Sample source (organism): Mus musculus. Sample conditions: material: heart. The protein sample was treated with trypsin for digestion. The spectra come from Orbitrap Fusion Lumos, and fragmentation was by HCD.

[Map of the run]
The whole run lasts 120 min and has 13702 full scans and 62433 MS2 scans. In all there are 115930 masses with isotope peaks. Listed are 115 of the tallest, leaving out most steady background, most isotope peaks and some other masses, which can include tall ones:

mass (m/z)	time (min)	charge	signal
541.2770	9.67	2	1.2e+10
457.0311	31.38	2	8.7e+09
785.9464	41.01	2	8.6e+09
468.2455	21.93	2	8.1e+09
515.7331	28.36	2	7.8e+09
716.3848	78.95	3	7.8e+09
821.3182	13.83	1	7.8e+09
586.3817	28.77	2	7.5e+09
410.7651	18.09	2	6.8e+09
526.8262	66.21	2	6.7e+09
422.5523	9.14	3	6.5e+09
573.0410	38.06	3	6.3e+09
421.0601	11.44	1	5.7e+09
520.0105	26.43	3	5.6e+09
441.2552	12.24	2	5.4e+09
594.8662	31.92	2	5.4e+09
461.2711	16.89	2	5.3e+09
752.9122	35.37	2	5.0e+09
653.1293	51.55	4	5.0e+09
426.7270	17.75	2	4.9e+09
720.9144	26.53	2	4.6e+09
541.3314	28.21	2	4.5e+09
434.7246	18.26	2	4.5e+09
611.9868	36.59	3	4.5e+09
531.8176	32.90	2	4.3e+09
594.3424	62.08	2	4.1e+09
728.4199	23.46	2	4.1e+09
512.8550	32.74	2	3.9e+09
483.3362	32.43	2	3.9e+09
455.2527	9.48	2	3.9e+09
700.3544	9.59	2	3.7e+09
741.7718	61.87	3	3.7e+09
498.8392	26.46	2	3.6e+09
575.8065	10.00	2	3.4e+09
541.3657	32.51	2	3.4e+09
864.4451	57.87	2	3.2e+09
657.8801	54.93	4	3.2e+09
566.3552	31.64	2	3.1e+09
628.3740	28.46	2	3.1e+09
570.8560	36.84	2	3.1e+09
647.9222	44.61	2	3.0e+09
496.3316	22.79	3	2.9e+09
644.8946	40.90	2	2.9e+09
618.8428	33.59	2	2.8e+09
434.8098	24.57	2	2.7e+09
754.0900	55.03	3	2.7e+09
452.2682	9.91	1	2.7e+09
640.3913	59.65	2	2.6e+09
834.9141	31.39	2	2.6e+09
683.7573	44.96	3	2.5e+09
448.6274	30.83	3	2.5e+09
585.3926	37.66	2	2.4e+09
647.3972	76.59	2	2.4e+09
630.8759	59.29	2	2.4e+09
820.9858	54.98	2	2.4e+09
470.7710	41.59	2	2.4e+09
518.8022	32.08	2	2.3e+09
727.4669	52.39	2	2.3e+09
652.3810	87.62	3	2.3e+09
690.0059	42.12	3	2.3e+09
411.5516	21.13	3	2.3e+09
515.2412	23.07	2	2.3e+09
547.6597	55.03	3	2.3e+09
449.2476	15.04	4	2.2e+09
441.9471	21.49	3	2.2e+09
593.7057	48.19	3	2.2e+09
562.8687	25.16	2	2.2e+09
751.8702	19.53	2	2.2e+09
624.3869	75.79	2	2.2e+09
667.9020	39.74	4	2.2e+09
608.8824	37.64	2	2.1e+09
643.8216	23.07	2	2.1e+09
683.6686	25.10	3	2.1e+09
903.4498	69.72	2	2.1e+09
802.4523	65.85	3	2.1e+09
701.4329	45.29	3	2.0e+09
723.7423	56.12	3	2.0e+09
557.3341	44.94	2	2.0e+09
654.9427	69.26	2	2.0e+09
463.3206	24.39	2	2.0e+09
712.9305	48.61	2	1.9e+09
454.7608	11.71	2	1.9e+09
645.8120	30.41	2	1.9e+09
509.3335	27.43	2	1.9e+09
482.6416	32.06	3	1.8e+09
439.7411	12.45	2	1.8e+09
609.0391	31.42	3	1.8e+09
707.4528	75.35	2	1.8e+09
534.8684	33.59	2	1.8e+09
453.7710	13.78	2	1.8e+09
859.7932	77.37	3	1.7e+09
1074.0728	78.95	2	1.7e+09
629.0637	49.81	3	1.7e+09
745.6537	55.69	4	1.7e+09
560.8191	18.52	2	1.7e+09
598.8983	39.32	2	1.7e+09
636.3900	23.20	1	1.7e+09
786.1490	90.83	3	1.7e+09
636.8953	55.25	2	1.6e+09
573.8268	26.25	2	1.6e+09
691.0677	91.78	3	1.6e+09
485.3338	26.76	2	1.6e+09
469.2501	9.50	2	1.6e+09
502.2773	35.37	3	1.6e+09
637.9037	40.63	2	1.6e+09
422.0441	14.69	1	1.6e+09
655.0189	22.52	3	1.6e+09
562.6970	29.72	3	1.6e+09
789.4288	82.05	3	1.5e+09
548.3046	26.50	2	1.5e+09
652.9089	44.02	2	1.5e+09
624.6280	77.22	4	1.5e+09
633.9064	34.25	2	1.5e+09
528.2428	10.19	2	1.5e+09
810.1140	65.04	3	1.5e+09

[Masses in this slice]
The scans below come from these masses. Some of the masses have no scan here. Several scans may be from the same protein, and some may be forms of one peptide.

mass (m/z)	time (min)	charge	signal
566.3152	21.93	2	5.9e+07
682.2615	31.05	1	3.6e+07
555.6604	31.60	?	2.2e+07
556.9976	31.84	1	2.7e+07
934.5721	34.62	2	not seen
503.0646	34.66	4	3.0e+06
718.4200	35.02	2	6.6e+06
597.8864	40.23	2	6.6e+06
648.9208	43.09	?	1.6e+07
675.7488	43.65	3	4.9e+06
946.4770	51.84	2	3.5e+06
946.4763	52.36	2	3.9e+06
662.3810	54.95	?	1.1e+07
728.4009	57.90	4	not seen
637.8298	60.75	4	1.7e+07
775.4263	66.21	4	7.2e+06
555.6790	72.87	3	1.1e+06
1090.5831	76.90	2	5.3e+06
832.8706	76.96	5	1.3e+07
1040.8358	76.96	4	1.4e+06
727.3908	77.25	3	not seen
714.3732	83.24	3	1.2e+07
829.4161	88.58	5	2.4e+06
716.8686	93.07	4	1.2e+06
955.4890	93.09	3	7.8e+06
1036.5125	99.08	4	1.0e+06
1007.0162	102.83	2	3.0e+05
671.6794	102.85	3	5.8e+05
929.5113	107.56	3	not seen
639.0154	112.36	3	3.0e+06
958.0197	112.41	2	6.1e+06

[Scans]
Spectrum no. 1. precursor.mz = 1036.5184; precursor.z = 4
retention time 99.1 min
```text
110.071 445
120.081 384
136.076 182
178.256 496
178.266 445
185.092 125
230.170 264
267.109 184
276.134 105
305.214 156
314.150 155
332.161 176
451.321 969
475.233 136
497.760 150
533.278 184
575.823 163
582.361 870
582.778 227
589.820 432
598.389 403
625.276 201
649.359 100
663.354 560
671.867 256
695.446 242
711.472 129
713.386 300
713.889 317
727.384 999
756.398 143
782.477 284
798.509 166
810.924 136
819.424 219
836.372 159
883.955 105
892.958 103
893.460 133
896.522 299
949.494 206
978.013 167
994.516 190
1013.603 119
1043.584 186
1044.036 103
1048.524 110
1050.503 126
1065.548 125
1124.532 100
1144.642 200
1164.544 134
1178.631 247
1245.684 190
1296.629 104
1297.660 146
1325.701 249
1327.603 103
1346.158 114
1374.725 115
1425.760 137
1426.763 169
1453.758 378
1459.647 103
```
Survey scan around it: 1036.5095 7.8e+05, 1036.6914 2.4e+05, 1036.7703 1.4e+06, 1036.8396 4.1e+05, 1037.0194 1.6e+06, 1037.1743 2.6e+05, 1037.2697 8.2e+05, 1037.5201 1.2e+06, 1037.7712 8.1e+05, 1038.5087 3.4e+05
Interpreted peaks: y1 +K(tmtpro) at 451.321, y2 +M at 582.361, y3 +I at 695.446, y4 +S at 782.477, y5 +N at 896.522, y6 +F at 1043.584, y7 +T at 1144.642, y8 +T at 1245.684, y9 +E at 1374.725, y10^2 +H at 756.398, b5 at 994.516, b5^2 at 497.760, b6 +A at 1065.548, b6^2 at 533.278, b7 +L at 1178.631, b7^2 at 589.820, b8 +F at 1325.701, b8^2 at 663.354, b9 +Q at 1453.758, b9^2 at 727.384, b11^2 +PS at 819.424, b12^2 +F at 892.958, b13^2 +L at 949.494, b14^2 +G at 978.013, b6-17 at 1048.524, b12-18^2 at 883.955, a9 at 1425.760, int PS at 185.092, int HE at 267.109, int FQ at 276.134, int PSF-18 at 314.150, int PSF at 332.161, H immonium at 110.071, F immonium at 120.081, tag ion at 305.214, b12^2 iso1 at 893.460, a9 iso1 at 1426.763
Hits: {"(tmtpro)-FRC(cam)PEALFQPSFLGMESC(cam)GIHETTFNSIMK(tmtpro)": "confident, 99%"}
Source protein: Actin, cytoplasmic 1 (Actb, P60710) (or a close relative)

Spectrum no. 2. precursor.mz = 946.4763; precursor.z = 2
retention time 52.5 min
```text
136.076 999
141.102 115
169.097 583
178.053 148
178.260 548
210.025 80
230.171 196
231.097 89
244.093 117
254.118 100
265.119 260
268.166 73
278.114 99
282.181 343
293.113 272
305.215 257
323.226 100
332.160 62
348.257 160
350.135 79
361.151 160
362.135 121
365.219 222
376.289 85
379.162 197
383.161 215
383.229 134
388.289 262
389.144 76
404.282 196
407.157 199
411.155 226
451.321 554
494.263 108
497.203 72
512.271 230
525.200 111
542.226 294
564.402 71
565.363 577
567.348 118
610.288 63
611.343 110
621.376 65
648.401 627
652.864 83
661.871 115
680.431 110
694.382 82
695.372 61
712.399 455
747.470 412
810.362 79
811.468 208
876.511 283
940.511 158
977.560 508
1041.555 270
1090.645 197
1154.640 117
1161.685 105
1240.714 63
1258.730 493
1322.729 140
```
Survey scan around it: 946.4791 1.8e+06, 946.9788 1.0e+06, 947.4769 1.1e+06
Interpreted peaks: y1 +K(tmtpro) at 451.321, y2 +N at 565.363, y3 +M(ox) at 712.399, y4 +V at 811.468, y5 +E at 940.511, y6 +T at 1041.555, y7 +L at 1154.640, y9 +PA at 1322.729, y9^2 at 661.871, b2 +YE at 293.113, b3 +G at 350.135, b4 +G at 407.157, y3-64 at 648.401, y3-17 at 695.372, y4-64 at 747.470, y5-64 at 876.511, y6-64 at 977.560, y7-64 at 1090.645, y8-64 at 1161.685, y9-64 at 1258.730, y9-18^2 at 652.864, b4-18 at 389.144, a2 at 265.119, a4 at 379.162, int EGG at 244.093, int GGY at 278.114, int PAL at 282.181, int YPA at 332.160, int PALT at 383.229, int PALTE at 512.271, int PALTEV at 611.343, Y immonium at 136.076, tag ion at 305.215
Hits: {"YEGGYPALTEVM(ox)NK(tmtpro)": "confident, 99%"}
Source protein: Protein NipSnap homolog 2 (Nipsnap2, O55126)

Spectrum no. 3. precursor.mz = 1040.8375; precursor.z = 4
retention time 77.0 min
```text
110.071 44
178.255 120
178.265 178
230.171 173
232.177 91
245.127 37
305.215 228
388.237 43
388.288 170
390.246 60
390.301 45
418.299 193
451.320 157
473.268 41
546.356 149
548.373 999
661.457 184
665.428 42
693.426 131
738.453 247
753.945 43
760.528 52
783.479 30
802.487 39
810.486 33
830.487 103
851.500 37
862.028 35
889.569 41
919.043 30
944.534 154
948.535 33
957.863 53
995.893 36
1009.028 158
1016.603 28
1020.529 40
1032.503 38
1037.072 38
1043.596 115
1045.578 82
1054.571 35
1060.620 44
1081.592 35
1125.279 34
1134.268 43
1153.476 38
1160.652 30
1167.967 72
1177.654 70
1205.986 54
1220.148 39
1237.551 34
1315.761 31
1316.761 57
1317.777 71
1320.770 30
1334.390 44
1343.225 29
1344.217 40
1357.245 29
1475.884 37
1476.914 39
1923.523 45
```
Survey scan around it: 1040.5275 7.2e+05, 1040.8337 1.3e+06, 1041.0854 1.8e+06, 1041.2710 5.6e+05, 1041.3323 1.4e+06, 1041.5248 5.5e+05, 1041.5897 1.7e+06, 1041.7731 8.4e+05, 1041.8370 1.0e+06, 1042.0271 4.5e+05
Interpreted peaks: y1 +K(tmtpro) at 451.320, y2 +P at 548.373, y3 +L at 661.457, y4 +V at 760.528, y5 +E at 889.569, y7 +C(cam)Q at 1177.654, y9^2 +K(tmtpro)I at 862.028, y10^2 +N at 919.043, y17^2 at 1343.225, b1 +(tmtpro)-L at 418.299, b2 +Q at 546.356, b3 +F at 693.426, b4 +H at 830.487, b5 +N at 944.534, b6 +V at 1043.596, b7 +K(tmtpro) at 1475.884, b7^2 at 738.453, b9^2 +PE at 851.500, b12^2 +C(cam)LD at 1045.578, b20^3 at 1134.268, b12-17^2 at 1037.072, a1 at 390.301, a3 at 665.428, a4 at 802.487, int HNVK(tmtpro) at 783.479, H immonium at 110.071, tag ion at 305.215
Hits: {"(tmtpro)-LQFHNVK(tmtpro)PEC(cam)LDAYNK(tmtpro)IC(cam)QEVLPK(tmtpro)": "confident, 99%"}
Source protein: Protein NipSnap homolog 2 (Nipsnap2, O55126)

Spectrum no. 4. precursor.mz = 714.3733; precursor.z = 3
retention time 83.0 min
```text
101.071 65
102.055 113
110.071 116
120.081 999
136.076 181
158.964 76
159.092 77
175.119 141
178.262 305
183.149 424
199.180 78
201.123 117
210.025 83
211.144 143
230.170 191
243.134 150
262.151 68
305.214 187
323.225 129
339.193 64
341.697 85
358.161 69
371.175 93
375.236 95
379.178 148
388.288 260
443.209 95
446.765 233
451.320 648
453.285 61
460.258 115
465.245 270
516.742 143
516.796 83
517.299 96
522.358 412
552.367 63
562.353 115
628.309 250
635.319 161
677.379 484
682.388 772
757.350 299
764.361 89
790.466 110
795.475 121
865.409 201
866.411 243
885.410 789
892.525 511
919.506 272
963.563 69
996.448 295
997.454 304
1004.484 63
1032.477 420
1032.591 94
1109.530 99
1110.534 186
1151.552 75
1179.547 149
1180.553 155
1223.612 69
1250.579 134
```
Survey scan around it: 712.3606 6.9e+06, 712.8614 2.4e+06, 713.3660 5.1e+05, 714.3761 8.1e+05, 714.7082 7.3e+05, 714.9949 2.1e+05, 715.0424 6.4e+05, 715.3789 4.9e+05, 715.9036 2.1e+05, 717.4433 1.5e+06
Interpreted peaks: y1 +R at 175.119, y2 +S at 262.151, y3 +I at 375.236, y5 +ME at 635.319, y6 +E at 764.361, y7 +T at 865.409, y8 +M at 996.448, y9 +I at 1109.530, b2 +K(tmtpro)E at 562.353, b3 +D at 677.379, b3^2 at 339.193, b4 +L at 790.466, b5 +E at 919.506, b5^2 at 460.258, b6 +L at 1032.591, b6^2 at 516.796, E immonium at 102.055, tag ion at 305.214, b6^2 iso1 at 517.299, y8 iso1 at 997.454
Hits: {"K(tmtpro)EDLELIMTEMEISR": "probable, 90%"}
Source protein: Huntingtin-interacting protein K (Hypk, Q9CR41)

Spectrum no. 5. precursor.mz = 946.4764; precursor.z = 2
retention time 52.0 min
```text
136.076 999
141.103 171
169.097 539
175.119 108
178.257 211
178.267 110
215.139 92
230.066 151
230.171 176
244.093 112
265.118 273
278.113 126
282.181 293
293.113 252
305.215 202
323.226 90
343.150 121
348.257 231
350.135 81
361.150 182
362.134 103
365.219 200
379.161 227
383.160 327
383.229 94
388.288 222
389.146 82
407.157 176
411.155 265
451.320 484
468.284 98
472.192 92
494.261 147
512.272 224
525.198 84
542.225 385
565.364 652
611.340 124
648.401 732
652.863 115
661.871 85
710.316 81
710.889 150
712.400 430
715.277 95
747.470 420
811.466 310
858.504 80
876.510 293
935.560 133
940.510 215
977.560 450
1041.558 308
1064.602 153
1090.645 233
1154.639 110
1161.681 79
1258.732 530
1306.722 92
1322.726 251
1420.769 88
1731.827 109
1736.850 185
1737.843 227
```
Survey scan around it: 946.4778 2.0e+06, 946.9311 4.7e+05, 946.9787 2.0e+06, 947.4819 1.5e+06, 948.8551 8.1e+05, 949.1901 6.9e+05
Same precursor as scan 2. The peaks in common include that scan's y2, y3, y4, y5, y6, y7, y9 and y9^2.
Interpreted peaks: y1 +K(tmtpro) at 451.320, y2 +N at 565.364, y3 +M(ox) at 712.400, y4 +V at 811.466, y5 +E at 940.510, y6 +T at 1041.558, y7 +L at 1154.639, y9 +PA at 1322.726, y9^2 at 661.871, b2 +YE at 293.113, b3 +G at 350.135, b4 +G at 407.157, y3-64 at 648.401, y4-64 at 747.470, y5-64 at 876.510, y6-64 at 977.560, y7-64 at 1090.645, y8-64 at 1161.681, y9-64 at 1258.732, y9-18^2 at 652.863, b4-18 at 389.146, a2 at 265.118, a4 at 379.161, int EGG at 244.093, int GGY at 278.113, int PAL at 282.181, int PALT at 383.229, int PALTE at 512.272, int PALTEV at 611.340, Y immonium at 136.076, tag ion at 305.215
Hits: {"YEGGYPALTEVM(ox)NK(tmtpro)": "confident, 99%"}
Source protein: Protein NipSnap homolog 2 (Nipsnap2, O55126)

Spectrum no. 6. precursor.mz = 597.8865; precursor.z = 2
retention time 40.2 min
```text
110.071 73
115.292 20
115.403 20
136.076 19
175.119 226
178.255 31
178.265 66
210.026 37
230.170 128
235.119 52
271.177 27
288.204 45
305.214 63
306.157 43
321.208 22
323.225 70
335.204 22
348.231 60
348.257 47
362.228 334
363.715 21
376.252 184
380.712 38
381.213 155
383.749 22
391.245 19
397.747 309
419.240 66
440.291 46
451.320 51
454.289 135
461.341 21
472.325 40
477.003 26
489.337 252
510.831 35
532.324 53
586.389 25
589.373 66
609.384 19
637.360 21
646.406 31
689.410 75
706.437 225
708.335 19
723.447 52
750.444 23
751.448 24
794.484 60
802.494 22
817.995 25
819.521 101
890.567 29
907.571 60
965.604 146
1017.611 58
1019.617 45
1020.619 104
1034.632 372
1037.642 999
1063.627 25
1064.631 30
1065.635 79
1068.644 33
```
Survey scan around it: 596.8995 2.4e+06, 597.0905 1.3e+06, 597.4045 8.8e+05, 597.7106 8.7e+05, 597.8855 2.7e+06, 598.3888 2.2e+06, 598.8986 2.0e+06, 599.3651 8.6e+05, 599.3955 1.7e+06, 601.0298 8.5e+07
Interpreted peaks: y1 +R at 175.119, y2 +L at 288.204, y4 +AI at 472.325, y5 +H at 609.384, y6 +P at 706.437, y7 +L at 819.521, b1 +(tmtpro)-A at 376.252, b2 +L at 489.337, b3 +P at 586.389, b4 +H at 723.447, b4^2 at 362.228, b5 +A at 794.484, b5^2 at 397.747, b6 +I at 907.571, b6^2 at 454.289, b7^2 +L at 510.831, y2-17 at 271.177, y6-17 at 689.410, y7-17 at 802.494, a1 at 348.257, a2 at 461.341, precursor-17^2 at 589.373, int PH at 235.119, int PHA at 306.157, int LPHA at 419.240, int PHAIL at 532.324, H immonium at 110.071, tag ion at 305.214
Hits: {"(tmtpro)-ALPHAILR": "confident, 99%"}
Source protein: Actin, cytoplasmic 1 (Actb, P60710) (or a close relative)

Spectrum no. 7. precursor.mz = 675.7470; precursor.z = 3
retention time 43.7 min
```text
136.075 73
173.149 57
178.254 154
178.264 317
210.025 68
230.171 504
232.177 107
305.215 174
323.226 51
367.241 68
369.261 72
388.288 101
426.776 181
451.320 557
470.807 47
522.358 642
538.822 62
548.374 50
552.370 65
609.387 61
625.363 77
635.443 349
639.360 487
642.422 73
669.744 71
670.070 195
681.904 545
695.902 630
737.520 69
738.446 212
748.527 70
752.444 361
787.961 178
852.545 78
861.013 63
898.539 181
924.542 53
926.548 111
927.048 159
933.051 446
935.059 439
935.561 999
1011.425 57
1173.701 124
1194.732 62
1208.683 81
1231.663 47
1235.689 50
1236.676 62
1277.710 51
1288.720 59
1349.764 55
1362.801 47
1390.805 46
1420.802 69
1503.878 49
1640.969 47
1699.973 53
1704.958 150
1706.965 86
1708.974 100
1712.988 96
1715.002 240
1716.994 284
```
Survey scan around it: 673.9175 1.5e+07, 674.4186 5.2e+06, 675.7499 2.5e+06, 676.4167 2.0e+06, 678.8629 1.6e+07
Interpreted peaks: y1 +K(tmtpro) at 451.320, y2 +A at 522.358, y3 +L at 635.443, y4 +L at 748.527, y8 at 1173.701, y9 +D at 1288.720, b1 +(tmtpro)-K(tmtpro) at 737.520, b1^2 at 369.261, b2 +D at 852.545, b2^2 at 426.776, b4^2 +AH(ox) at 538.822, b6 +SN at 1277.710, b6^2 at 639.360, b7 +L at 1390.805, b7^2 at 695.902, b8 +L at 1503.878, b8^2 at 752.444, b9^2 +A at 787.961, a7 at 1362.801, precursor-18^3 at 669.744, precursor-17^3 at 670.070, tag ion at 305.215
Hits: {"(tmtpro)-K(tmtpro)DAH(ox)SNLLAK(tmtpro)": "likely, 75%", "something else": "unlikely, 25%"}
Source protein: Protein NipSnap homolog 2 (Nipsnap2, O55126), if the peptide is right

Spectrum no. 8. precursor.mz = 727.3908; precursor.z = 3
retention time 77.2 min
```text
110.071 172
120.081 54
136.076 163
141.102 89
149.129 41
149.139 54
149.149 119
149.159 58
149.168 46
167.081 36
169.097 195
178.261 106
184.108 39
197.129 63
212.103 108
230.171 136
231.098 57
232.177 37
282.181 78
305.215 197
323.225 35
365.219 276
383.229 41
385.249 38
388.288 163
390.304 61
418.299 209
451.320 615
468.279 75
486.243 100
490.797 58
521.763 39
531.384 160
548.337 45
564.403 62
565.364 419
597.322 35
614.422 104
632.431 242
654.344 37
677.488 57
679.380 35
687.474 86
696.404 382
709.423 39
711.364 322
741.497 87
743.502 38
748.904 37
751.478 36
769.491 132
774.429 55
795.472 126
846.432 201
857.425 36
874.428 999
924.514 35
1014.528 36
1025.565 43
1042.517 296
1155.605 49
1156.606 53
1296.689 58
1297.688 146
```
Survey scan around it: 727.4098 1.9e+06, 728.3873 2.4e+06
Interpreted peaks: y1 +K(tmtpro) at 451.320, y2 +N at 565.364, y3 +M at 696.404, y4 +V at 795.472, y5 +E at 924.514, y6 +T at 1025.565, b1 +(tmtpro)-Y at 468.279, b2 +E at 597.322, b3 +G at 654.344, b4 +G at 711.364, b5 +Y at 874.428, b7 +PA at 1042.517, b8 +L at 1155.605, y2-17 at 548.337, y3-17 at 679.380, a5 at 846.432, a7 at 1014.528, int PA-28 at 141.102, int PA at 169.097, int TE at 231.098, int PAL at 282.181, int PALT at 383.229, Y immonium at 136.076, tag ion at 305.215, b8 iso1 at 1156.606
Hits: {"(tmtpro)-YEGGYPALTEVMNK(tmtpro)": "confident, 99%"}
Source protein: Protein NipSnap homolog 2 (Nipsnap2, O55126)

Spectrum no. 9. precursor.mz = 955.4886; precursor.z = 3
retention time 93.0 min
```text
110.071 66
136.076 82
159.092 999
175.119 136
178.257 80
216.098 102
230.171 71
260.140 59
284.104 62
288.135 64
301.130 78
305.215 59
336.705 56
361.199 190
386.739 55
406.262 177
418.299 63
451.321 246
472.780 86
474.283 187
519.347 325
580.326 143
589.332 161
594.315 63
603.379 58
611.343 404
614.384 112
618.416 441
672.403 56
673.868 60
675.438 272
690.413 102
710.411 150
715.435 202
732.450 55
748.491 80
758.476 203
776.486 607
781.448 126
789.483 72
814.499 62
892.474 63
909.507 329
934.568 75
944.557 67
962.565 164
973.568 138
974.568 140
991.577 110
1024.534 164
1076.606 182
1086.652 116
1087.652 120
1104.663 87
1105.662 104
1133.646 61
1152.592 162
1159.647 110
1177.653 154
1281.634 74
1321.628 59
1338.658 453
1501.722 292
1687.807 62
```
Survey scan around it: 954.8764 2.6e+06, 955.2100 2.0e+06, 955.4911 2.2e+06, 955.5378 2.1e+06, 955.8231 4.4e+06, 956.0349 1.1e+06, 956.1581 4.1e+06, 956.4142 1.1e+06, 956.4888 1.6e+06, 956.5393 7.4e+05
Interpreted peaks: y1 +R at 175.119, y2 +W at 361.199, y3 +L at 474.283, y4 +H at 611.343, y5 +V at 710.411, y6 +A at 781.448, y7 +Q at 909.507, y8 +D at 1024.534, y9 +Q at 1152.592, y10 +E at 1281.634, y11 +G at 1338.658, y12 +Y at 1501.722, y13 +W at 1687.807, b1 +(tmtpro)-T at 406.262, b2 +L at 519.347, b3 +V at 618.416, b4 +G at 675.438, b5 +T at 776.486, b6 +W at 962.565, b7 +N at 1076.606, b8 +T at 1177.653, y4-17 at 594.315, y7-17 at 892.474, y11-17 at 1321.628, b5-18 at 758.476, b6-18 at 944.557, b8-18 at 1159.647, a5 at 748.491, a6 at 934.568, int NT at 216.098, int TW-28 at 260.140, int TW at 288.135, int WN at 301.130, H immonium at 110.071, Y immonium at 136.076, W immonium at 159.092, tag ion at 305.215
Hits: {"(tmtpro)-TLVGTWNTWYGEQDQAVHLWR": "confident, 99%"}
Source protein: Protein NipSnap homolog 2 (Nipsnap2, O55126)

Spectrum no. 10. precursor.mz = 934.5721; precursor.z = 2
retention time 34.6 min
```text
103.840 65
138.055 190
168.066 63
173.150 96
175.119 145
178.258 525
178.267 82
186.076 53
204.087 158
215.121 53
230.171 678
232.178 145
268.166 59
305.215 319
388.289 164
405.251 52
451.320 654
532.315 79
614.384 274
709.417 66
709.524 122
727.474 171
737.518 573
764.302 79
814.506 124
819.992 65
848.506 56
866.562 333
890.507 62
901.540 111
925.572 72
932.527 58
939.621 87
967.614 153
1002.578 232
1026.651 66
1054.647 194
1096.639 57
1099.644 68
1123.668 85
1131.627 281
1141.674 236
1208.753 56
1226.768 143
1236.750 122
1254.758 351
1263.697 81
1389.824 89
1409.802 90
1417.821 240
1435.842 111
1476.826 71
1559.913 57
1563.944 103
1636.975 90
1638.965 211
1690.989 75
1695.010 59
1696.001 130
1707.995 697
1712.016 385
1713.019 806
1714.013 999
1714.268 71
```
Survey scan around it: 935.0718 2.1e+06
Interpreted peaks: y1 +K(tmtpro) at 451.320, y2 +Y at 614.384, y3 +L at 727.474, y4 +S at 814.506, y5 +S at 901.540, y6 +T at 1002.578, y7 +E at 1131.627, b1 +(tmtpro)-K(tmtpro) at 737.518, b2 +E at 866.562, b3 +T at 967.614, b4 +S at 1054.647, b5 +S at 1141.674, b6 +L at 1254.758, b7 +Y at 1417.821, b7^2 at 709.417, b5-18 at 1123.668, b6-18 at 1236.750, a1 at 709.524, a3 at 939.621, a4 at 1026.651, a6 at 1226.768, a7 at 1389.824, precursor-18^2 at 925.572, tag ion at 305.215
Hits: {"(tmtpro)-K(tmtpro)ETSSLYK(tmtpro)": "confident, 99%"}
Source protein: Protein NipSnap homolog 2 (Nipsnap2, O55126)

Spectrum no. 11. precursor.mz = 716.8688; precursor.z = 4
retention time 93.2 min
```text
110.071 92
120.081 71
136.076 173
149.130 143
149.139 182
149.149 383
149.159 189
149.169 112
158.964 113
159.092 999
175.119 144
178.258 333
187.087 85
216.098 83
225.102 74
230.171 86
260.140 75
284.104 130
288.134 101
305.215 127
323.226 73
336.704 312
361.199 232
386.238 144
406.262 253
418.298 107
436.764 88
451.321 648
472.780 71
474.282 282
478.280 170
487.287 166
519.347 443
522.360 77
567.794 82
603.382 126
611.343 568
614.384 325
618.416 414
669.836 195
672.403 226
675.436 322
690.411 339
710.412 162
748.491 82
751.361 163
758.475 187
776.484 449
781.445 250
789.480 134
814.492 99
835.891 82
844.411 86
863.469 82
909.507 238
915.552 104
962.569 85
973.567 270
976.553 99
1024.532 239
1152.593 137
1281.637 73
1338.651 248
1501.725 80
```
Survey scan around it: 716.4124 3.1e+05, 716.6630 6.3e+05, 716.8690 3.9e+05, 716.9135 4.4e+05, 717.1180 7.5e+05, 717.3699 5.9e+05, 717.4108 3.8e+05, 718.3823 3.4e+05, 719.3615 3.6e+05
The same neutral mass as scan 9, in a different charge state and at about the same time. Recurring here: that scan's y5, y6, y7, y8, y9, y10, y11 and y12.
Interpreted peaks: y1 +R at 175.119, y2 +W at 361.199, y3 +L at 474.282, y4 +H at 611.343, y5 +V at 710.412, y6 +A at 781.445, y7 +Q at 909.507, y8 +D at 1024.532, y9 +Q at 1152.593, y10 +E at 1281.637, y11 +G at 1338.651, y11^2 at 669.836, y12 +Y at 1501.725, y12^2 at 751.361, y13^2 +W at 844.411, b1 +(tmtpro)-T at 406.262, b2 +L at 519.347, b3 +V at 618.416, b4 +G at 675.436, b5 +T at 776.484, b6 +W at 962.569, y9-18^2 at 567.794, y13-17^2 at 835.891, b5-18 at 758.475, a5 at 748.491, int NT at 216.098, int TW-28 at 260.140, int TW at 288.134, H immonium at 110.071, Y immonium at 136.076, W immonium at 159.092, tag ion at 305.215
Hits: {"(tmtpro)-TLVGTWNTWYGEQDQAVHLWR": "confident, 99%"}
Source protein: Protein NipSnap homolog 2 (Nipsnap2, O55126)

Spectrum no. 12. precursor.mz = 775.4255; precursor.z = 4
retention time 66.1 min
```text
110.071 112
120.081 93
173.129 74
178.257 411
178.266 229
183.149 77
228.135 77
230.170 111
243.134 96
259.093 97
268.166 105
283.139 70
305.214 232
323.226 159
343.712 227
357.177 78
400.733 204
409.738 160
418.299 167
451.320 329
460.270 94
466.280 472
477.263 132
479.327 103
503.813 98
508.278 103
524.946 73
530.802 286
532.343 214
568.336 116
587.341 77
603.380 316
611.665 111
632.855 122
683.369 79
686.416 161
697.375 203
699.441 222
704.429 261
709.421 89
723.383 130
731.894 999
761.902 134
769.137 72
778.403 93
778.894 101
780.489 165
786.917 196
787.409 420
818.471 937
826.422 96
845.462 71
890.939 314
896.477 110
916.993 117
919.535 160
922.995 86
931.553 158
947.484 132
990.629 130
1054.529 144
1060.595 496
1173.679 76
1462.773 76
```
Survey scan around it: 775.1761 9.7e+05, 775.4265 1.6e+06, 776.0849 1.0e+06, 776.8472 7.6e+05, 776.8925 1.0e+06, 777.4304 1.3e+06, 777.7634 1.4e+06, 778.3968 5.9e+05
Interpreted peaks: y1 +K(tmtpro) at 451.320, y3 +FT at 699.441, y16^3 at 723.383, b1 +(tmtpro)-L at 418.299, b2 +N at 532.343, b3 +A at 603.380, b4 +T at 704.429, b5 +N at 818.471, b6 +I at 931.553, b7 +E at 1060.595, b8 +L at 1173.679, y5-64 at 919.535, y10-64 at 1462.773, b4-18 at 686.416, int QPG at 283.139, int NIE at 357.177, H immonium at 110.071, F immonium at 120.081, tag ion at 305.214
Hits: {"(tmtpro)-LNATNIELATVQPGQNFHM(ox)FTK(tmtpro)": "probable, 90%"}
Source protein: Proteasome subunit alpha type-5 (Psma5, Q9Z2U1)

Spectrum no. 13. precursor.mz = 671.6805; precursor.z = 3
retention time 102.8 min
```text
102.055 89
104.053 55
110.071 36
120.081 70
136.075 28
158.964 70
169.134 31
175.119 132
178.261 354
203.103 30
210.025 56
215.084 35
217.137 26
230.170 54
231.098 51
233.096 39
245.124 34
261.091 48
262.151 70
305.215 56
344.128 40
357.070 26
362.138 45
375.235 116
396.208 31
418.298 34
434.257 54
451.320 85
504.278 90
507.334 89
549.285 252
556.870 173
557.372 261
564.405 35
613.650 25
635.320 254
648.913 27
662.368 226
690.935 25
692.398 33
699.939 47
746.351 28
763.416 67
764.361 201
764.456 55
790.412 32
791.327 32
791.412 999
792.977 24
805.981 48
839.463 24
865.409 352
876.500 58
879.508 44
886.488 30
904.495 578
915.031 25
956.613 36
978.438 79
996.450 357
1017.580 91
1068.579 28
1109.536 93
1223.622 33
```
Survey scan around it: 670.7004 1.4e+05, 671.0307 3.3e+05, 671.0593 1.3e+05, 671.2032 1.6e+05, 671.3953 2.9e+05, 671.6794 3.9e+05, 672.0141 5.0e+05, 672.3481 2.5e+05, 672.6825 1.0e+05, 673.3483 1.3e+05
Compared with scan 4, the neutral mass is about 128.08 Da lighter. The peaks in common include that scan's y1, y2, y3, y5, y6, y7, y8 and y9. Moved by the same mass: scan 4's b5 to 791.412 (b4 here), b6 to 904.495 (b5 here).
Interpreted peaks: y1 +R at 175.119, y2 +S at 262.151, y3 +I at 375.235, y4 +E at 504.278, y5 +M at 635.320, y6 +E at 764.361, y7 +T at 865.409, y8 +M at 996.450, y9 +I at 1109.536, b1 +(tmtpro)-E at 434.257, b2 +D at 549.285, b3 +L at 662.368, b4 +E at 791.412, b5 +L at 904.495, b6 +I at 1017.580, y2-17 at 245.124, y6-18 at 746.351, y8-18 at 978.438, b5-18 at 886.488, a4 at 763.416, a5 at 876.500, int TE-28 at 203.103, int MT-18 at 215.084, int TE at 231.098, int MT at 233.096, int EM at 261.091, int MTE-18 at 344.128, int MTE at 362.138, E immonium at 102.055, M immonium at 104.053, tag ion at 305.215
Hits: {"(tmtpro)-EDLELIMTEMEISR": "confident, 99%"}
Source protein: Huntingtin-interacting protein K (Hypk, Q9CR41)

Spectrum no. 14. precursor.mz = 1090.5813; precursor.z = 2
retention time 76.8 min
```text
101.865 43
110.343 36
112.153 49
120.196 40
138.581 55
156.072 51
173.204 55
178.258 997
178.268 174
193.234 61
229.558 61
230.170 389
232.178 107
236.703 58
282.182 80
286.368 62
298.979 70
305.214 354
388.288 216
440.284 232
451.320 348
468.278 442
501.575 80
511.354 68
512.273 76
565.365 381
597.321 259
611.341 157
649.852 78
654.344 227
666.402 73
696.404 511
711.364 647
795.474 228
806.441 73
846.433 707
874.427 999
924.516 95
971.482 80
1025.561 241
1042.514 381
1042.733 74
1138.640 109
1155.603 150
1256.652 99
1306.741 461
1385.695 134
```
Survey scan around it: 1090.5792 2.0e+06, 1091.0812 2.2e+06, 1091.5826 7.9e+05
The same neutral mass as scan 8, in a different charge state and at about the same time. The peaks in common include scan 8's b7, b8, y1, y2, y3, y4, y5 and y6.
Interpreted peaks: y1 +K(tmtpro) at 451.320, y2 +N at 565.365, y3 +M at 696.404, y4 +V at 795.474, y5 +E at 924.516, y6 +T at 1025.561, y7 +L at 1138.640, y9 +PA at 1306.741, b1 +(tmtpro)-Y at 468.278, b2 +E at 597.321, b3 +G at 654.344, b4 +G at 711.364, b5 +Y at 874.427, b6 +P at 971.482, b7 +A at 1042.514, b8 +L at 1155.603, b9 +T at 1256.652, b10 +E at 1385.695, a1 at 440.284, a5 at 846.433, int PAL at 282.182, int PALTE at 512.273, int PALTEV at 611.341, tag ion at 305.214
Hits: {"(tmtpro)-YEGGYPALTEVMNK(tmtpro)": "confident, 99%"}
Source protein: Protein NipSnap homolog 2 (Nipsnap2, O55126)

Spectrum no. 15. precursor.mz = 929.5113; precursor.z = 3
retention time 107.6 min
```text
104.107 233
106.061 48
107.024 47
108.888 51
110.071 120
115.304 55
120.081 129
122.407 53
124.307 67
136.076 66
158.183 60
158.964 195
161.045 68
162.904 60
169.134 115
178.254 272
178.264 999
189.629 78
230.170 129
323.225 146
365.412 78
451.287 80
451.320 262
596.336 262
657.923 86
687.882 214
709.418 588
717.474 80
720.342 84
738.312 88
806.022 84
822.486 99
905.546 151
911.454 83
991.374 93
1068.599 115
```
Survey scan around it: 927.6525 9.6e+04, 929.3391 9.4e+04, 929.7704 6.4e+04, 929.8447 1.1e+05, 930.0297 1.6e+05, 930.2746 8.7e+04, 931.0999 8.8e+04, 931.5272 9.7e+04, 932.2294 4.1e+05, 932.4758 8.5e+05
Interpreted peaks: y1 +K(tmtpro) at 451.320, y4 +IEE at 822.486, y9^2 at 687.882, b2 +(tmtpro)-YQ at 596.336, b3 +L at 709.418, b5 +PV at 905.546, b6 +Y at 1068.599, Y immonium at 136.076
Hits: {"(tmtpro)-YQLPVYC(cam)LAPPINMIEEK(tmtpro)": "probable, 90%"}
Source protein: Ubiquitin domain-containing protein 2 (Ubtd2, Q6PGH0)

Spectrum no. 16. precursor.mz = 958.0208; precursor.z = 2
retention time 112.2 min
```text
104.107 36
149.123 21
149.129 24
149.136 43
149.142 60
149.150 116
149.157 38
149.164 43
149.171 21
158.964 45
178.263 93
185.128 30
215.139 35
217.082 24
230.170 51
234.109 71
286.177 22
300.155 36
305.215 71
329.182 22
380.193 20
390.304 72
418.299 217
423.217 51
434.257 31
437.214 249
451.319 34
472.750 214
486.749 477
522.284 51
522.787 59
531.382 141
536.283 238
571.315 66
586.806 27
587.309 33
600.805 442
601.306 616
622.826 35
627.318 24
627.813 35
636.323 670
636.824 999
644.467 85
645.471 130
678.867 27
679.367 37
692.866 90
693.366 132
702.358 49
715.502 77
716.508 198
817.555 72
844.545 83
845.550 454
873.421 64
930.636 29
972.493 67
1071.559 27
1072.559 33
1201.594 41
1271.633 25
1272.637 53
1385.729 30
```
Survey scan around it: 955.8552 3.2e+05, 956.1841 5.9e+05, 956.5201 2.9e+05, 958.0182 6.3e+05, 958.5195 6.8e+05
Interpreted peaks: y2 +TN at 234.109, b1 +(tmtpro)-E at 434.257, b2 +H at 571.315, b3 +M at 702.358, b5 +GN at 873.421, b6 +V at 972.493, b7 +V at 1071.559, b7^2 at 536.283, b8^2 +E at 600.805, b9 +A at 1271.633, b9^2 at 636.323, b10^2 +L at 692.866, y2-17 at 217.082, y3-18 at 329.182, b9-18^2 at 627.318, b9-17^2 at 627.813, int ALT at 286.177, int VEA at 300.155, tag ion at 305.215, b8^2 iso1 at 601.306, b9^2 iso1 at 636.824, b10^2 iso1 at 693.366, b7 iso1 at 1072.559
Hits: {"(tmtpro)-EHMGNVVEALIALTN": "confident, 99%"}
Source protein: Huntingtin-interacting protein K (Hypk, Q9CR41)

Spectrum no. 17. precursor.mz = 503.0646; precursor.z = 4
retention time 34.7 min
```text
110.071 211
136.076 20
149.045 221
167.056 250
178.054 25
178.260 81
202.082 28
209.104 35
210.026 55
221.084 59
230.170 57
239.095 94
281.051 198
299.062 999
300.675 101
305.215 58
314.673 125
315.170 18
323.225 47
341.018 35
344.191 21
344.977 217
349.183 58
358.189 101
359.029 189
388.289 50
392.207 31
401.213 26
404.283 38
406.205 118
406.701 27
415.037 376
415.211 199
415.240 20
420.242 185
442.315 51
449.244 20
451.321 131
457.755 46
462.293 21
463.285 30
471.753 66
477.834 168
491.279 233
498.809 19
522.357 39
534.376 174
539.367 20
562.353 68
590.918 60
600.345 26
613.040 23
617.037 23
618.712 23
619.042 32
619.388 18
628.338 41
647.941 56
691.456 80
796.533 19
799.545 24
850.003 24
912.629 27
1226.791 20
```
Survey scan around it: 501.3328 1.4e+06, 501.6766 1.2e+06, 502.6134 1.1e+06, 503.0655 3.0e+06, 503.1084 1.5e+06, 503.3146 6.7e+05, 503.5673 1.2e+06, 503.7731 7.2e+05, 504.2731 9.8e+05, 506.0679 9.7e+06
Interpreted peaks: y1 +K(tmtpro) at 451.321, y2^2 +K(tmtpro) at 442.315, y3^2 +A at 477.834, y4^2 +L at 534.376, y5^2 +L at 590.918, y6^2 +N at 647.941, y7^2 +S at 691.456, b1 +(tmtpro)-D at 420.242, b2 +A at 491.279, b3 +H at 628.338, b3^2 at 314.673, b4^2 +S at 358.189, b5^2 +N at 415.211, b6^2 +L at 471.753, b4-18^2 at 349.183, b5-18^2 at 406.205, b5-17^2 at 406.701, a2 at 463.285, a3 at 600.345, precursor-17^4 at 498.809, H immonium at 110.071, tag ion at 305.215
Hits: {"(tmtpro)-DAHSNLLAK(tmtpro)K(tmtpro)": "confident, 99%"}
Source protein: Protein NipSnap homolog 2 (Nipsnap2, O55126)

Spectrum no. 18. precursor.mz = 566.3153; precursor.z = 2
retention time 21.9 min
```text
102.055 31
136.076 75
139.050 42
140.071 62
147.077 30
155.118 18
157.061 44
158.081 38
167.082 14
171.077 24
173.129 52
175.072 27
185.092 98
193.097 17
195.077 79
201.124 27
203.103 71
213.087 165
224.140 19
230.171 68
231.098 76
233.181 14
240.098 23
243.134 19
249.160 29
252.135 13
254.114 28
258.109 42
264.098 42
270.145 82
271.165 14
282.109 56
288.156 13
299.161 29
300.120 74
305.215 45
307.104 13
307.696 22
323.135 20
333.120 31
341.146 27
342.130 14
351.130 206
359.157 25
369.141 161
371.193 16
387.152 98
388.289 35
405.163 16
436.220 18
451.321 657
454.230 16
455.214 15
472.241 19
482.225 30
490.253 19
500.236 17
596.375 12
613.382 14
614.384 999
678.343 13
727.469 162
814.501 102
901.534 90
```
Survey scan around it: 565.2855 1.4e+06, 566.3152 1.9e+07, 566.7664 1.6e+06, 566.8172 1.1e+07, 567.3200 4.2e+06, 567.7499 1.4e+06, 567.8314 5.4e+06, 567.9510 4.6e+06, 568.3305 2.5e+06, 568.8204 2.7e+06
Compared with scan 10, this peptide measures about 736.51 Da lighter. Recurring here: scan 10's y1, y2, y3, y4 and y5. Moved by the same mass: scan 10's b3 to 231.098 (b2 here), b5 to 405.163 (b4 here).
Interpreted peaks: y1 +K(tmtpro) at 451.321, y2 +Y at 614.384, y3 +L at 727.469, y4 +S at 814.501, y5 +S at 901.534, b2 +ET at 231.098, b4 +SS at 405.163, y2-18 at 596.375, b2-18 at 213.087, b3-18 at 300.120, b4-18 at 387.152, b5-18 at 500.236, a1 at 102.055, a2 at 203.103, int SS-28 at 147.077, int SS-18 at 157.061, int SL-28 at 173.129, int SS at 175.072, int SL at 201.124, int SSL-18 at 270.145, int SSL at 288.156, Y immonium at 136.076, tag ion at 305.215
Hits: {"ETSSLYK(tmtpro)": "confident, 99%"}
Source protein: Protein NipSnap homolog 2 (Nipsnap2, O55126)

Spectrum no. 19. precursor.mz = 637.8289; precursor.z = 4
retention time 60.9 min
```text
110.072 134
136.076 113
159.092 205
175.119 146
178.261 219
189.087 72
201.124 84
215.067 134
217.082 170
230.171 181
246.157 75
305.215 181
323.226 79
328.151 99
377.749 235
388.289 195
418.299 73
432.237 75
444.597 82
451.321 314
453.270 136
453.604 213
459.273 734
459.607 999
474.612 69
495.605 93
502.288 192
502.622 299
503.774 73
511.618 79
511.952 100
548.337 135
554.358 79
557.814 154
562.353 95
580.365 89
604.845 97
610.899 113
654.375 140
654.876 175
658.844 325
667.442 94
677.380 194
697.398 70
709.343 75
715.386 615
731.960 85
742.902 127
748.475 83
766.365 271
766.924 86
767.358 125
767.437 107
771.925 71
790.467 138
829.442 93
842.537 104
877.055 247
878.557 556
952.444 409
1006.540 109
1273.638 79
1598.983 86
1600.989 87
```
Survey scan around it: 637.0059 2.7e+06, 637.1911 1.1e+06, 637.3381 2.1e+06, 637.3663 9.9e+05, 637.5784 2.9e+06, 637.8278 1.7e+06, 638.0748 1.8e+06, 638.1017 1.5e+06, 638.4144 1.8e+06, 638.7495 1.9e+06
Interpreted peaks: y1 +R at 175.119, y2 +A at 246.157, y3 +W at 432.237, y5 +NY at 709.343, y6 +G at 766.365, y7 +W at 952.444, Y immonium at 136.076, W immonium at 159.092, tag ion at 305.215
Hits: {"(tmtpro)-SYQLRPGTM(ox)IEWGNYWAR": "probable, 90%"}
Source protein: Protein NipSnap homolog 2 (Nipsnap2, O55126)

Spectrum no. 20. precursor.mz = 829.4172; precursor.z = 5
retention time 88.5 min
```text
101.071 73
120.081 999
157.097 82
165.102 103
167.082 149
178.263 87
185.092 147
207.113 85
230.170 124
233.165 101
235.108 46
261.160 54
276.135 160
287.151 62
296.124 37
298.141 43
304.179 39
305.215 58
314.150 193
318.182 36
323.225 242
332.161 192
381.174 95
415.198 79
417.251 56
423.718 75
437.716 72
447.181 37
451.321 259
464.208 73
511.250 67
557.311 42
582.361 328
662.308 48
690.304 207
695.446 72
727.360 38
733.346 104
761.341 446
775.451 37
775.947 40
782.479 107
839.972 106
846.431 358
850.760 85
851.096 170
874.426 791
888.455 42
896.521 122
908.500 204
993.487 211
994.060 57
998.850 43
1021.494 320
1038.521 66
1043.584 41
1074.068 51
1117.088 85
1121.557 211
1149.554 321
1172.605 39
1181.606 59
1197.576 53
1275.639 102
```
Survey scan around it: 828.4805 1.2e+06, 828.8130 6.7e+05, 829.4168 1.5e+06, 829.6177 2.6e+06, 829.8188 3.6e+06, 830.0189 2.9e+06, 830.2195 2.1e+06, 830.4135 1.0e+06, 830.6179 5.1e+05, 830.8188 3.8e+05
Same neutral mass as scan 1, in a different charge state, but 11 min earlier. Shared peaks include that scan's y1, y2, y3, y4, y5 and y6.
Interpreted peaks: y1 +K(tmtpro) at 451.321, y2 +M at 582.361, y3 +I at 695.446, y4 +S at 782.479, y5 +N at 896.521, y6 +F at 1043.584, int PEA at 298.141, int PSF-18 at 314.150, int FLG at 318.182, int PSF at 332.161, Q immonium at 101.071, F immonium at 120.081, tag ion at 305.215
Hits: {"(tmtpro)-FRC(cam)PEALFQPSFLGMESC(cam)GIHETTFNSIMK(tmtpro)": "possible, 60%", "something else": "possible, 40%"}
Source protein: Actin, cytoplasmic 1 (Actb, P60710) (or a close relative), if the peptide is right

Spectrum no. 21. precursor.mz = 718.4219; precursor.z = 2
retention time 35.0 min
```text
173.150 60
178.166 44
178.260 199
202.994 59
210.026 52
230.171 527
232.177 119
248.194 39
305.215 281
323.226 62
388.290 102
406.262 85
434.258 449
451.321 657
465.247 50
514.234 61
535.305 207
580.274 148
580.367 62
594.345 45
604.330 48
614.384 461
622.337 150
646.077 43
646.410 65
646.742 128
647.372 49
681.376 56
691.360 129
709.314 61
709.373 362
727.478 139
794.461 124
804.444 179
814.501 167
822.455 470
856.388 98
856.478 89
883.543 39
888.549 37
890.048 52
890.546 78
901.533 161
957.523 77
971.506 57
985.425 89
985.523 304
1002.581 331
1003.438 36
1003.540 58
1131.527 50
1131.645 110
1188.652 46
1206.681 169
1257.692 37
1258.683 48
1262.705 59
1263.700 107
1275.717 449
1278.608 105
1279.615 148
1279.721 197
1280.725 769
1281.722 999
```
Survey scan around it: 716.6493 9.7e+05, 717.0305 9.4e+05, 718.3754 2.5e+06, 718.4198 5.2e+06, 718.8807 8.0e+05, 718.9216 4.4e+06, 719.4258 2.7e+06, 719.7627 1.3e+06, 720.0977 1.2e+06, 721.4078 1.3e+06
Relative to scan 18, the neutral mass is about 304.21 Da heavier. Recurring here: that scan's y1, y2, y4 and y5. Shifted by that mass: that scan's b2 to 535.305, b4 to 709.373.
Interpreted peaks: y1 +K(tmtpro) at 451.321, y2 +Y at 614.384, y4 +SL at 814.501, y5 +S at 901.533, y6 +T at 1002.581, b1 +(tmtpro)-E at 434.258, b2 +T at 535.305, b3 +S at 622.337, b4 +S at 709.373, b5 +L at 822.455, b6 +Y at 985.523, b3-18 at 604.330, b4-18 at 691.360, b5-18 at 804.444, a1 at 406.262, a3 at 594.345, a4 at 681.376, a5 at 794.461, a6 at 957.523, tag ion at 305.215
Hits: {"(tmtpro)-ETSSLYK(tmtpro)": "confident, 99%"}
Source protein: Protein NipSnap homolog 2 (Nipsnap2, O55126)

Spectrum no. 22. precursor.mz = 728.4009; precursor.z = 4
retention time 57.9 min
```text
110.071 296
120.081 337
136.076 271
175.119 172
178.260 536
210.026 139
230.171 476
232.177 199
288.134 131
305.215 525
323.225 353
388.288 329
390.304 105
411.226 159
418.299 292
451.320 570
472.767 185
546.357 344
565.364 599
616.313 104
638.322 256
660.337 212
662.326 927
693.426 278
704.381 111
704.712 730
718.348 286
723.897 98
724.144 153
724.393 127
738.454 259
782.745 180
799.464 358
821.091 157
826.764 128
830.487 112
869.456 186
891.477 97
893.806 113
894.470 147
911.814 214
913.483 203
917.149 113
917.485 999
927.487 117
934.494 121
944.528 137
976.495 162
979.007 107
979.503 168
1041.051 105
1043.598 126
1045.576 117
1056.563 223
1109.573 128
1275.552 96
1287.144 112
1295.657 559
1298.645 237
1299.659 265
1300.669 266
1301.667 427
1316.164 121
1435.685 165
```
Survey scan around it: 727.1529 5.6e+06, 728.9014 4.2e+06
Against scan 3, the neutral mass is about 1249.75 Da lighter. Shared peaks include scan 3's b1, b2, b3, b4, b5, b6, b7^2 and y1. Shifted by that mass, divided by the ion's charge: that scan's y17^2 to 718.348 (y9^2 here).
Interpreted peaks: y1 +K(tmtpro) at 451.320, y2 +N at 565.364, y4 +AY at 799.464, y9 at 1435.685, y9^2 at 718.348, y10^2 +K(tmtpro) at 934.494, y12^2 +NV at 1041.051, y13^2 +H at 1109.573, b1 +(tmtpro)-L at 418.299, b2 +Q at 546.357, b3 +F at 693.426, b4 +H at 830.487, b5 +N at 944.528, b5^2 at 472.767, b6 +V at 1043.598, b7^2 +K(tmtpro) at 738.454, b12^2 at 1056.563, b12^3 at 704.712, b14^3 +AY at 782.745, a1 at 390.304, precursor-18^4 at 723.897, precursor-17^4 at 724.144, H immonium at 110.071, F immonium at 120.081, Y immonium at 136.076, tag ion at 305.215, precursor-17^4 iso1 at 724.393
Hits: {"(tmtpro)-LQFHNVK(tmtpro)PEC(cam)LDAYNK(tmtpro), carrying a sodium ion in place of a proton (+21.982 Da) at an undetermined site": "probable, 90%"}
Source protein: Protein NipSnap homolog 2 (Nipsnap2, O55126)

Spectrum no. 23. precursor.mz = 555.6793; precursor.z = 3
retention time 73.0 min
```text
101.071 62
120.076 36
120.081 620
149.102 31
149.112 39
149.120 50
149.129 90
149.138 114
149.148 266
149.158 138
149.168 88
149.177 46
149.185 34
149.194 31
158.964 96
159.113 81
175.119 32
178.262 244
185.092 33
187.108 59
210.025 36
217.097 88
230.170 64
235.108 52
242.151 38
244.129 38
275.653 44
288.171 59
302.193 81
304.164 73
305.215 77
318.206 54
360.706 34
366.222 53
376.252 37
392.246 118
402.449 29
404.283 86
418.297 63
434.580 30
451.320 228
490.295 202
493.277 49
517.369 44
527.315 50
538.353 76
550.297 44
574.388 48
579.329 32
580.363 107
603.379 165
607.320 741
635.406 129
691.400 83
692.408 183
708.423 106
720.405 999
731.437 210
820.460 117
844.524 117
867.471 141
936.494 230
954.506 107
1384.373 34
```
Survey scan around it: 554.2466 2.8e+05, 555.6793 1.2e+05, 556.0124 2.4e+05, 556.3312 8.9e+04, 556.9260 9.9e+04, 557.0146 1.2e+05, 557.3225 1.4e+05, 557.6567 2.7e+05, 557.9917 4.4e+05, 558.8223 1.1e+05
Interpreted peaks: y1 +K(tmtpro) at 451.320, y2 +E at 580.363, y3 +Q at 708.423, b2 +(tmtpro)-NA at 490.295, b3 +L at 603.379, b4 +Q at 731.437, b5 +L at 844.524, y3-17 at 691.400, Q immonium at 101.071, tag ion at 305.215
Hits: {"(tmtpro)-NALQLLQEK(tmtpro)": "confident, 98%"}
Source protein: CST complex subunit STN1 (Stn1, Q8K2X3)

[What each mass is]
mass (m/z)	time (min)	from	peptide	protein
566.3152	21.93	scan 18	ETSSLYK(tmtpro)	Nipsnap2
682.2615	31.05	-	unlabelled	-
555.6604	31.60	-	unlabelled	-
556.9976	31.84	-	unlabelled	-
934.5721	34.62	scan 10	(tmtpro)-K(tmtpro)ETSSLYK(tmtpro)	Nipsnap2
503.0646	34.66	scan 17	(tmtpro)-DAHSNLLAK(tmtpro)K(tmtpro)	Nipsnap2
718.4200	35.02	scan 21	(tmtpro)-ETSSLYK(tmtpro)	Nipsnap2
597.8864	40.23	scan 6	(tmtpro)-ALPHAILR	Actb (or a close relative)
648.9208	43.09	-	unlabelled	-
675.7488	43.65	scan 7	(tmtpro)-K(tmtpro)DAH(ox)SNLLAK(tmtpro) (uncertain)	Nipsnap2, if the peptide is right
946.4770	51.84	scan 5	YEGGYPALTEVM(ox)NK(tmtpro)	Nipsnap2
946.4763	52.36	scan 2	YEGGYPALTEVM(ox)NK(tmtpro)	Nipsnap2
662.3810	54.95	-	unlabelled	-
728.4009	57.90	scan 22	(tmtpro)-LQFHNVK(tmtpro)PEC(cam)LDAYNK(tmtpro) with a sodium ion in place of a proton (+21.982 Da) (unlocalised)	Nipsnap2
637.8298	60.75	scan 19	(tmtpro)-SYQLRPGTM(ox)IEWGNYWAR	Nipsnap2
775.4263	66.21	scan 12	(tmtpro)-LNATNIELATVQPGQNFHM(ox)FTK(tmtpro)	Psma5
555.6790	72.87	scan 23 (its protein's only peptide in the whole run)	(tmtpro)-NALQLLQEK(tmtpro)	Stn1 (rests on one peptide)
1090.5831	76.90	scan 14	(tmtpro)-YEGGYPALTEVMNK(tmtpro)	Nipsnap2
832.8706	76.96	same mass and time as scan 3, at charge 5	(tmtpro)-LQFHNVK(tmtpro)PEC(cam)LDAYNK(tmtpro)IC(cam)QEVLPK(tmtpro)	Nipsnap2
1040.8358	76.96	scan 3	(tmtpro)-LQFHNVK(tmtpro)PEC(cam)LDAYNK(tmtpro)IC(cam)QEVLPK(tmtpro)	Nipsnap2
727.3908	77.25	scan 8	(tmtpro)-YEGGYPALTEVMNK(tmtpro)	Nipsnap2
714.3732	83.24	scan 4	K(tmtpro)EDLELIMTEMEISR	Hypk
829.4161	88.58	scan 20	(tmtpro)-FRC(cam)PEALFQPSFLGMESC(cam)GIHETTFNSIMK(tmtpro) (uncertain)	Actb (or a close relative), if the peptide is right
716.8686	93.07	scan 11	(tmtpro)-TLVGTWNTWYGEQDQAVHLWR	Nipsnap2
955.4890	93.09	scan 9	(tmtpro)-TLVGTWNTWYGEQDQAVHLWR	Nipsnap2
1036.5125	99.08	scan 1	(tmtpro)-FRC(cam)PEALFQPSFLGMESC(cam)GIHETTFNSIMK(tmtpro)	Actb (or a close relative)
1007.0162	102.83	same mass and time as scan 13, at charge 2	(tmtpro)-EDLELIMTEMEISR	Hypk
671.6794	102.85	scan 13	(tmtpro)-EDLELIMTEMEISR	Hypk
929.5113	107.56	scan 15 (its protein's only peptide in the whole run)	(tmtpro)-YQLPVYC(cam)LAPPINMIEEK(tmtpro)	Ubtd2 (rests on one peptide)
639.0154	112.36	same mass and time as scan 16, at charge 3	(tmtpro)-EHMGNVVEALIALTN	Hypk
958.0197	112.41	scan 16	(tmtpro)-EHMGNVVEALIALTN	Hypk

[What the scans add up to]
- Scans 1 and 6: 2 peptides of Actin, cytoplasmic 1 (Actb, P60710). These scans cover residues 170-177 and 255-284 of its 375 residues. Each could also come from a close relative. Scan 20 may belong here too.
- Scans 2, 3, 5, 8, 9, 10, 11, 14, 17, 18, 19, 21 and 22: 8 peptides of Protein NipSnap homolog 2 (Nipsnap2, O55126). These scans cover residues 54-94, 104-138 and 186-203 of its 281 residues. Scan 7 may belong here too.
- Scans 4, 13 and 16: 3 peptides of Huntingtin-interacting protein K (Hypk, Q9CR41). These scans cover residues 84-98 and 107-121 of its 121 residues.